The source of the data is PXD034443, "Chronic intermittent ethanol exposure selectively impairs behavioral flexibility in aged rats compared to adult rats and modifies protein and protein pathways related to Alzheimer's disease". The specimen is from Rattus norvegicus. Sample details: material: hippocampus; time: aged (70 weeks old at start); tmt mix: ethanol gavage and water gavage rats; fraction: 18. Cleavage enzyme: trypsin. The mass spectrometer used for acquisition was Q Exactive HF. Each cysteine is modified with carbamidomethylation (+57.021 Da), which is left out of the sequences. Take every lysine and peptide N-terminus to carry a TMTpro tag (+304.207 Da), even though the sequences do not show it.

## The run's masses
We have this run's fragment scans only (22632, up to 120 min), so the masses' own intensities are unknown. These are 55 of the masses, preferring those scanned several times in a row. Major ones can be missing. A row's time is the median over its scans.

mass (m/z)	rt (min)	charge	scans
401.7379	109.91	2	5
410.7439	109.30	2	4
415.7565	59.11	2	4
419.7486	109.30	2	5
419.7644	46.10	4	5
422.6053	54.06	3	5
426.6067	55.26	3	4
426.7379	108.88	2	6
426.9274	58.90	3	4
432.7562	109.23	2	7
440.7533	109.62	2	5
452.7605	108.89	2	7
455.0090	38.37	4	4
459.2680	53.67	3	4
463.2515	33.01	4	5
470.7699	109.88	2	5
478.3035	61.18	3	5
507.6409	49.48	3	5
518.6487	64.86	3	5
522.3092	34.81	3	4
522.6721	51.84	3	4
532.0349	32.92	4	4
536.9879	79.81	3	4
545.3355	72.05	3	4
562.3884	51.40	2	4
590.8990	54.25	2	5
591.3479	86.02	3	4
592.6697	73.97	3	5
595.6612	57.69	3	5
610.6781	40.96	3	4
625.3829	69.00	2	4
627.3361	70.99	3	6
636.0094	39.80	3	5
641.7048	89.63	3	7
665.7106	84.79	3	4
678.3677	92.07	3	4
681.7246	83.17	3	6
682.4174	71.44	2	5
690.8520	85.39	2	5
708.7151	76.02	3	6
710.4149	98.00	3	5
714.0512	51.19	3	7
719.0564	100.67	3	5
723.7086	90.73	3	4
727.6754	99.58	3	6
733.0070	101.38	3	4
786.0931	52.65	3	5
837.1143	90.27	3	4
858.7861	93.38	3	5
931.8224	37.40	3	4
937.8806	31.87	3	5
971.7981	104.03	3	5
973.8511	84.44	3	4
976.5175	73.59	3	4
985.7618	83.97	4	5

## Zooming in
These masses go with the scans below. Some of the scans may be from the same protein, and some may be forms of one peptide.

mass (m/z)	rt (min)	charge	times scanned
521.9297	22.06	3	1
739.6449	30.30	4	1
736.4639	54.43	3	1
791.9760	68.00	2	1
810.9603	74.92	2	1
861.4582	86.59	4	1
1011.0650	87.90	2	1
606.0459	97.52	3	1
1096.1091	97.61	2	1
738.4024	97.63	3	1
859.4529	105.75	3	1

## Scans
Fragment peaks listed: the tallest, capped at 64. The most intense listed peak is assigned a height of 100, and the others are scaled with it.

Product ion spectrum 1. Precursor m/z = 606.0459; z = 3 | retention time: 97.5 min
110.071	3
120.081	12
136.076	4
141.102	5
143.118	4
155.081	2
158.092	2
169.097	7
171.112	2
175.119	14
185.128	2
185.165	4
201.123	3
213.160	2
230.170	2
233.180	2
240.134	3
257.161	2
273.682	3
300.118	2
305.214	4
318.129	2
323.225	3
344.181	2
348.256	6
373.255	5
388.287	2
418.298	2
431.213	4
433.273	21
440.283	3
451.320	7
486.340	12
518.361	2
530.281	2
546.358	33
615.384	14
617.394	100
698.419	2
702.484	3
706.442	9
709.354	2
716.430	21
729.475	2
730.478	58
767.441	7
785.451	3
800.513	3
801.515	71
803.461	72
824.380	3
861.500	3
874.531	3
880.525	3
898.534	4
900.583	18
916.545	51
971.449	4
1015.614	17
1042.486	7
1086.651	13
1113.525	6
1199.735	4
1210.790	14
Peptide matches:
1) QIALAVLSTELVVR (confident)
Peak annotations:
- y1+, 175.119
- y3+, 373.255
- y4+, 486.340
- y5+, 615.384
- y6+, 716.430
- y7+, 803.461
- y8+, 916.545
- y9+, 1015.614
- y10+, 1086.651
- y11+, 1199.735
- b1+, 433.273
- b2+, 546.358
- b3+, 617.394
- b4+, 730.478
- b5+, 801.515
- b6+, 900.583
- y1-NH3+, 158.092
- y2-NH3+, 257.161
- y6-H2O+, 698.419
- y7-H2O+, 785.451
- y8-H2O+, 898.534
- a2+, 518.361
- a4+, 702.484
- internal-AV-CO, 143.118
- internal-AV, 171.112
- internal-IA, 185.128
- internal-VL-CO, 185.165
- internal-LS, 201.123
- internal-VL, 213.160
- internal-STE-H2O, 300.118
- internal-STE, 318.129
- internal-TEL, 344.181
- internal-LSTE, 431.213
- intact tag, 305.214

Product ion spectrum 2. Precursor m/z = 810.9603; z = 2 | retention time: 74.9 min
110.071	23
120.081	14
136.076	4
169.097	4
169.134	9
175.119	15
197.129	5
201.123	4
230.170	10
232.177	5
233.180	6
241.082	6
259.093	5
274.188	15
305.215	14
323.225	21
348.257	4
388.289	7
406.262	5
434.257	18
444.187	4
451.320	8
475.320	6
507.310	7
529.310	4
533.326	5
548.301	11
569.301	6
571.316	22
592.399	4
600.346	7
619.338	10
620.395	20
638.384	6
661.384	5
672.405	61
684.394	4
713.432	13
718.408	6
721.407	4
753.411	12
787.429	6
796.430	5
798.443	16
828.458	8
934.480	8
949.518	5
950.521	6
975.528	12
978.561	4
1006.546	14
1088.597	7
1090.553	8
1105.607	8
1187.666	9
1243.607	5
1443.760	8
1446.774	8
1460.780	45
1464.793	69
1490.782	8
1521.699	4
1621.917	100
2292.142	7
Peptide matches:
1) EVSTLDGVLEVR (confident)
Peak annotations:
- y1+, 175.119
- y2+, 274.188
- y6+, 672.405
- y7+, 787.429
- y10+, 1088.597
- y11+, 1187.666
- b1+, 434.257
- b2+, 533.326
- b4+, 721.407
- b6+, 949.518
- b7+, 1006.546
- b8+, 1105.607
- a1+, 406.262
- intact tag, 305.215
- b6+ isotope, 950.521
Probable second peptide in the scan: EHINLGCDVDFDIAGPSIR (3+, m/z 811.41): y5+ 529.310, b2+ 571.316, y6+ 600.346, y7+ 713.432, b4+ 798.443, y8+ 828.458, y9+ 975.528, y10+ 1090.553, b8+ 1243.607, y14+ 1521.699

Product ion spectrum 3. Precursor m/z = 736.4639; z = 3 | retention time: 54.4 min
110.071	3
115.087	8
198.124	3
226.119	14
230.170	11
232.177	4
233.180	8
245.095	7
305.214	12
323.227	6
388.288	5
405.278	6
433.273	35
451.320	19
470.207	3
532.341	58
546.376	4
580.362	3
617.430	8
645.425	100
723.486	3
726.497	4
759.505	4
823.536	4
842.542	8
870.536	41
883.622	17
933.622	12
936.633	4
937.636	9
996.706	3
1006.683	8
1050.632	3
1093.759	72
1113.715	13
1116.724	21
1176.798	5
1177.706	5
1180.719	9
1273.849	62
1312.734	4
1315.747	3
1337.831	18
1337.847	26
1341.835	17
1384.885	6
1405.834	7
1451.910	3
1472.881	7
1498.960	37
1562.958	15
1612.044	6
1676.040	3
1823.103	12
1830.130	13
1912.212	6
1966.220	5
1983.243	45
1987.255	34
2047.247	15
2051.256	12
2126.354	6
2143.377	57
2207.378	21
Peptide matches:
1) QVLPQPM[+15.9949]PIKK (confident)
Peak annotations:
- y1+, 451.320
- y2+, 883.622
- y3+, 996.706
- y4+, 1093.759
- y6+, 1337.847
- y8+, 1562.958
- y9+, 1676.040
- b1+, 433.273
- b2+, 532.341
- b3+, 645.425
- b5+, 870.536
- y5-CH4SO+, 1176.798
- y6-CH4SO+, 1273.849
- y8-CH4SO+, 1498.960
- y9-CH4SO+, 1612.044
- b7-CH4SO+, 1050.632
- a1+, 405.278
- a3+, 617.430
- a5+, 842.542
- precursor+, 2207.378
- internal-PQ-CO, 198.124
- internal-PQ, 226.119
- internal-PM[+15.9949], 245.095
- internal-PQPM[+15.9949], 470.207
- intact tag, 305.214

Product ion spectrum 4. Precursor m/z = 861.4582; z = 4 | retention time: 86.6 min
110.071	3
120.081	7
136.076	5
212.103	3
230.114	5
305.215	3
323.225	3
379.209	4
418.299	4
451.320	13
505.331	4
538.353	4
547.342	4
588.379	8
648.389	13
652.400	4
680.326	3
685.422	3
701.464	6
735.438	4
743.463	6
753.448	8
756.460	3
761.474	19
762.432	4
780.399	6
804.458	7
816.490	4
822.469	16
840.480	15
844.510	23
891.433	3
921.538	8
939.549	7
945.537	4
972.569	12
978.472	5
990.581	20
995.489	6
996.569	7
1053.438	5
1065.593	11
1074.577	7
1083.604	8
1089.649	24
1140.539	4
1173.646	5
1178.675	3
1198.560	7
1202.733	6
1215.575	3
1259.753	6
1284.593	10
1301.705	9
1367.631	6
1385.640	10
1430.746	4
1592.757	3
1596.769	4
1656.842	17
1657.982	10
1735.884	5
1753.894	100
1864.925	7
Peptide matches:
1) ELTLTQVLGTAEEPPEEGAVEEDLHK (confident)
Peak annotations:
- y1+, 451.320
- y2+, 588.379
- y3+, 701.464
- y4+, 816.490
- y5+, 945.537
- y6+, 1074.577
- y7+, 1173.646
- y9+, 1301.705
- y10+, 1430.746
- y11++, 780.399
- y12+, 1656.842
- y13+, 1753.894
- b2+, 547.342
- b3+, 648.389
- b4+, 761.474
- b6+, 990.581
- b7+, 1089.649
- b8+, 1202.733
- b9+, 1259.753
- y13-H2O+, 1735.884
- y14-H2O+, 1864.925
- b4-H2O+, 743.463
- b5-H2O+, 844.510
- b6-H2O+, 972.569
- internal-TQ-H2O, 212.103
- internal-TQ, 230.114
- imm H, 110.071
- intact tag, 305.215

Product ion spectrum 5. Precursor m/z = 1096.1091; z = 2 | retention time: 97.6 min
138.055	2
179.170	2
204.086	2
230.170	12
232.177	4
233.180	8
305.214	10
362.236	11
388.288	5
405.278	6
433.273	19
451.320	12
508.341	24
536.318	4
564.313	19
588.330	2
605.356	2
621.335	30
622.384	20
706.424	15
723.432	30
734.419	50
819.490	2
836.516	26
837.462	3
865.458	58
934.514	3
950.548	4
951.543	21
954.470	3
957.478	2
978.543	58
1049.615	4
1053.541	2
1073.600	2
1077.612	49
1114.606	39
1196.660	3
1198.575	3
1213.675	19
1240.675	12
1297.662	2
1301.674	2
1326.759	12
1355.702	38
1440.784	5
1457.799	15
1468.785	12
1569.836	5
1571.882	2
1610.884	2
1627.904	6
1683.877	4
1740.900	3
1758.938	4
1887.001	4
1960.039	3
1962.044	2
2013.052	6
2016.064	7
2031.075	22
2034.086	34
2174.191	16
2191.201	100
Peptide matches:
1) GAMGIMLVYDITNGK (confident)
Peak annotations:
- y1+, 451.320
- y2+, 508.341
- y3+, 622.384
- y4+, 723.432
- y5+, 836.516
- y6+, 951.543
- y7+, 1114.606
- y8+, 1213.675
- y9+, 1326.759
- y10+, 1457.799
- y12+, 1627.904
- y13+, 1758.938
- b1+, 362.236
- b2+, 433.273
- b3+, 564.313
- b4+, 621.335
- b5+, 734.419
- b6+, 865.458
- b7+, 978.543
- b8+, 1077.612
- b9+, 1240.675
- b10+, 1355.702
- b11+, 1468.785
- b12+, 1569.836
- b13+, 1683.877
- b14+, 1740.900
- y3-NH3+, 605.356
- y5-NH3+, 819.490
- y6-NH3+, 934.514
- y10-NH3+, 1440.784
- y12-NH3+, 1610.884
- a2+, 405.278
- a3+, 536.318
- a5+, 706.424
- a6+, 837.462
- a7+, 950.548
- a8+, 1049.615
- precursor+, 2191.201
- intact tag, 305.214

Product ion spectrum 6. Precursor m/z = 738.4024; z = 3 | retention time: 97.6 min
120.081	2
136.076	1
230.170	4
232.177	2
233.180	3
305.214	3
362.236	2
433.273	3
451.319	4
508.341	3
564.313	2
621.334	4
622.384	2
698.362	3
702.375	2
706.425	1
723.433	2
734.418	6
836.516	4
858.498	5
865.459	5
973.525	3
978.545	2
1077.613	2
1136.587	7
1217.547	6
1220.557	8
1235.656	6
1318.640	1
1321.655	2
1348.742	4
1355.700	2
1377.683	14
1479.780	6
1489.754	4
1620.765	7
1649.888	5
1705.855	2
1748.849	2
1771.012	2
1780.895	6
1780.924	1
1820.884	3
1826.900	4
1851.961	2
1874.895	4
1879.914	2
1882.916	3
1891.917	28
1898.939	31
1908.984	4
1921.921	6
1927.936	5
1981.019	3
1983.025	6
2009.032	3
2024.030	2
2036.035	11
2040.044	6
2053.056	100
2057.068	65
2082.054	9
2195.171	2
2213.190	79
Relative to scan 5, the neutral mass is about 21.98 Da heavier. Shared peaks include that scan's b6+, b7+, b8+, y1+, y2+, y3+, y4+ and y5+. Shifted by that mass: that scan's b10+ to 1377.683, b13+ to 1705.855, y6+ to 973.525, y7+ to 1136.587, y8+ to 1235.656.
Peptide matches:
1) GAMGIMLVYDITNGK with a sodium ion in place of a proton (+21.982 Da); the site is not settled (probable)
Peak annotations:
- y1+, 451.319
- y2+, 508.341
- y3+, 622.384
- y4+, 723.433
- y5+, 836.516
- y6+, 973.525
- y7+, 1136.587
- y8+, 1235.656
- y9+, 1348.742
- y10+, 1479.780
- y12+, 1649.888
- y13+, 1780.924
- y14+, 1851.961
- b1+, 362.236
- b2+, 433.273
- b3+, 564.313
- b4+, 621.334
- b5+, 734.418
- b6+, 865.459
- b7+, 978.545
- b8+, 1077.613
- b10+, 1377.683
- b13+, 1705.855
- a5+, 706.425
- precursor+, 2213.190
- imm Y, 136.076
- intact tag, 305.214

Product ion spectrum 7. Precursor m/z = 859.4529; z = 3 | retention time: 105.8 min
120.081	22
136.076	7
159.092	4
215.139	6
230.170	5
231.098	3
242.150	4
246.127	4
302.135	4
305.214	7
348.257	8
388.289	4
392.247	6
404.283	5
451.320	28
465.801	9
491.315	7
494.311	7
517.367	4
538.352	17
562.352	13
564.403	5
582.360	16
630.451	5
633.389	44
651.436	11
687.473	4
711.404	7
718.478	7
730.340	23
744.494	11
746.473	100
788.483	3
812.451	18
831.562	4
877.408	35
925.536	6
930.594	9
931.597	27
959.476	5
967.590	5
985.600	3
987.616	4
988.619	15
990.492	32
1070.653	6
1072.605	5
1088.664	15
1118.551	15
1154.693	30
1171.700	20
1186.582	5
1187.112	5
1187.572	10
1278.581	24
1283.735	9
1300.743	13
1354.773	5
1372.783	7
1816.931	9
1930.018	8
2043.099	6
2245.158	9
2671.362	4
Peptide matches:
1) DYM[+15.9949]FLQCILFITEMK (confident)
Peak annotations:
- y1+, 451.320
- y2+, 582.360
- y3+, 711.404
- y4+, 812.451
- y5+, 925.536
- y6+, 1072.605
- b3+, 730.340
- b4+, 877.408
- b5+, 990.492
- b6+, 1118.551
- b7+, 1278.581
- a1+, 392.247
- imm F, 120.081
- imm Y, 136.076
- intact tag, 305.214

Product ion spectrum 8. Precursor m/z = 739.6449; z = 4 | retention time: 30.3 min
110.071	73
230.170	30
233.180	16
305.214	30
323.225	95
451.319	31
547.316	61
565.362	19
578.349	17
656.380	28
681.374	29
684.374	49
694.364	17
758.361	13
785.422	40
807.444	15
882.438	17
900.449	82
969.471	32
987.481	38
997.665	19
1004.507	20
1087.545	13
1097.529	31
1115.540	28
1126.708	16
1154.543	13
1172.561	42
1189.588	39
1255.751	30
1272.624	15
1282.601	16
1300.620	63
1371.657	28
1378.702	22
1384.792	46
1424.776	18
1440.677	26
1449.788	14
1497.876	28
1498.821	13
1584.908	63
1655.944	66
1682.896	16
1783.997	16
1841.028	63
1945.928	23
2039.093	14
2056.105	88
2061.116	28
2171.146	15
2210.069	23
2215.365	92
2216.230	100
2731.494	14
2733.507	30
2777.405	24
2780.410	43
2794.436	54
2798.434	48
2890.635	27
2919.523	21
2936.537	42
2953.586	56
Peptide matches:
1) NQHTDSQGQASLEEEKNK (confident)
Peak annotations:
- y1+, 451.319
- y2+, 565.362
- y3+, 997.665
- y4+, 1126.708
- y5+, 1255.751
- y6+, 1384.792
- y7+, 1497.876
- y8+, 1584.908
- y9+, 1655.944
- y10+, 1783.997
- y11+, 1841.028
- y13+, 2056.105
- y14+, 2171.146
- b2+, 547.316
- b3+, 684.374
- b4+, 785.422
- b5+, 900.449
- b6+, 987.481
- b7+, 1115.540
- b8+, 1172.561
- b9+, 1300.620
- b10+, 1371.657
- y13-NH3+, 2039.093
- b5-H2O+, 882.438
- b6-H2O+, 969.471
- b7-H2O+, 1097.529
- b8-H2O+, 1154.543
- b9-H2O+, 1282.601
- b11-H2O+, 1440.677
- a3+, 656.380
- a7+, 1087.545
- a9+, 1272.624
- imm H, 110.071
- intact tag, 305.214

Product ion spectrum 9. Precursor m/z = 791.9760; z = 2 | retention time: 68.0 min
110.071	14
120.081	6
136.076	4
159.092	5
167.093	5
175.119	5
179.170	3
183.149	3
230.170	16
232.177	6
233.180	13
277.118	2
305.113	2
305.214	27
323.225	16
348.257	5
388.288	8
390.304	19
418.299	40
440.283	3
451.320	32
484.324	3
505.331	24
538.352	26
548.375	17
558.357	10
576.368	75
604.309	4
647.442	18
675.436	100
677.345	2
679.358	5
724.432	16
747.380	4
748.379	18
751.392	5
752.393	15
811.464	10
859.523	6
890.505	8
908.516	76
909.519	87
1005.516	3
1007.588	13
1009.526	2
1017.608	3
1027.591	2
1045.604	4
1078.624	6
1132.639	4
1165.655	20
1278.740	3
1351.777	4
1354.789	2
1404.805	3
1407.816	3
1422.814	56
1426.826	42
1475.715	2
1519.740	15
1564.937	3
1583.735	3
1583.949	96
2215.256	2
Peptide matches:
1) ISAVPSWSK (confident)
Peak annotations:
- y1+, 451.320
- y2+, 538.352
- y3+, 724.432
- y4+, 811.464
- y5+, 908.516
- y6+, 1007.588
- y7+, 1078.624
- y8+, 1165.655
- b1+, 418.299
- b2+, 505.331
- b3+, 576.368
- b4+, 675.436
- b6+, 859.523
- b7+, 1045.604
- b8+, 1132.639
- y5-H2O+, 890.505
- b3-H2O+, 558.357
- b7-H2O+, 1027.591
- a1+, 390.304
- a3+, 548.375
- a4+, 647.442
- a7+, 1017.608
- imm W, 159.092
- intact tag, 305.214
- y5+ isotope, 909.519

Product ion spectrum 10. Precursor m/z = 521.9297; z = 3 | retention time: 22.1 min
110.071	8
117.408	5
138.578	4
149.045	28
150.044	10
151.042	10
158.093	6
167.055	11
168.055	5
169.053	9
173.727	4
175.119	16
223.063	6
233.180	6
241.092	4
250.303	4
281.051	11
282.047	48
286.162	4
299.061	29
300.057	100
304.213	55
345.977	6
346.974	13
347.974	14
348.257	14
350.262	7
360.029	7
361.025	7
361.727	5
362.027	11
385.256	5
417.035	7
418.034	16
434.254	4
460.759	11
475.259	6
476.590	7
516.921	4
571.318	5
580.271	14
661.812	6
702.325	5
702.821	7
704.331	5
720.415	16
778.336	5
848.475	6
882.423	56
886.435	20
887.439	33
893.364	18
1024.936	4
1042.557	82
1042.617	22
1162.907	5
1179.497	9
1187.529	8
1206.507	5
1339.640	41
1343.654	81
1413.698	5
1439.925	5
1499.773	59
Peptide matches:
1) CDM[+15.9949]DDKR (probable)
Peak annotations:
- y1+, 175.119
- y2++, 304.213
- y3++, 361.727
- b2+, 580.271
- y1-NH3+, 158.093
- b4-CH4SO+, 778.336
- b5-CH4SO+, 893.364

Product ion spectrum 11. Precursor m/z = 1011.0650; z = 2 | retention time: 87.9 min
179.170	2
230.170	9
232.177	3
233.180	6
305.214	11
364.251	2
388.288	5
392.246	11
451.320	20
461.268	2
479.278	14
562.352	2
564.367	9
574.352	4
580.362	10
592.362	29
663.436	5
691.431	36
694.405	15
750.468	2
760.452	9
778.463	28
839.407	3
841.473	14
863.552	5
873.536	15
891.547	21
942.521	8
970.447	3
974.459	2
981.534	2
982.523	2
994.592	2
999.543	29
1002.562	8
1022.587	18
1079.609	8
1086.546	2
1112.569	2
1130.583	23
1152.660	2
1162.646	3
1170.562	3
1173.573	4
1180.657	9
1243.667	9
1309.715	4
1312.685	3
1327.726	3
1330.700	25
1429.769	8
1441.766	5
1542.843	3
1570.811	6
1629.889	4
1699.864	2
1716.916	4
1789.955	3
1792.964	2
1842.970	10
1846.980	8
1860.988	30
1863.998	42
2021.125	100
Peptide matches:
1) SSLVSLMGTFNEK (confident)
Peak annotations:
- y1+, 451.320
- y2+, 580.362
- y3+, 694.405
- y4+, 841.473
- y5+, 942.521
- y6+, 999.543
- y7+, 1130.583
- y8+, 1243.667
- y9+, 1330.700
- y10+, 1429.769
- y11+, 1542.843
- y12+, 1629.889
- b1+, 392.246
- b2+, 479.278
- b3+, 592.362
- b4+, 691.431
- b5+, 778.463
- b6+, 891.547
- b7+, 1022.587
- b8+, 1079.609
- b9+, 1180.657
- b10+, 1327.726
- b11+, 1441.766
- b12+, 1570.811
- y2-H2O+, 562.352
- y6-H2O+, 981.534
- y6-NH3+, 982.523
- y7-H2O+, 1112.569
- y9-H2O+, 1312.685
- b2-H2O+, 461.268
- b3-H2O+, 574.352
- b5-H2O+, 760.452
- b6-H2O+, 873.536
- b9-H2O+, 1162.646
- b10-H2O+, 1309.715
- a1+, 364.251
- a3+, 564.367
- a4+, 663.436
- a5+, 750.468
- a6+, 863.552
- a7+, 994.592
- a9+, 1152.660
- precursor+, 2021.125
- intact tag, 305.214

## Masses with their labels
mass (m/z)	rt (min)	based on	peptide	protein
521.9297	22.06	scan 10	CDM[+15.9949]DDKR	a variant or close relative of Rab10
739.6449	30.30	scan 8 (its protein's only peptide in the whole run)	NQHTDSQGQASLEEEKNK	Zfyve19 (rests on one peptide)
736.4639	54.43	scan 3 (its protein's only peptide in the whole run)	QVLPQPM[+15.9949]PIKK	Rph3a (rests on one peptide)
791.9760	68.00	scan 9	ISAVPSWSK	Ptpa
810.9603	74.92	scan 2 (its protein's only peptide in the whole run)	EVSTLDGVLEVR	Slc30a6 (rests on one peptide)
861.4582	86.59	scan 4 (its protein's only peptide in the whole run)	ELTLTQVLGTAEEPPEEGAVEEDLHK	Ercc4 (rests on one peptide)
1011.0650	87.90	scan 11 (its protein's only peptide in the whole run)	SSLVSLMGTFNEK	Cyp46a1 (rests on one peptide)
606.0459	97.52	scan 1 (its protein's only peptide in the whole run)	QIALAVLSTELVVR	Cad (rests on one peptide)
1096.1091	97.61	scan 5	GAMGIMLVYDITNGK	Rab10
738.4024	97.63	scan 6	GAMGIMLVYDITNGK with a sodium ion in place of a proton (+21.982 Da); the site is not settled	Rab10
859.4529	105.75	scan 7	DYM[+15.9949]FLQCILFITEMK	Ptpa

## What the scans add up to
- Scans 5, 6 and 10: 2 peptides of Ras-related protein Rab-10 (Rab10, P35281) or of its close relatives.
- Scans 7 and 9: 2 peptides of Serine/threonine-protein phosphatase 2A activator (Ptpa, A0ABK0L0P6). These scans cover residues 250-264 and 278-286 of its 354 residues.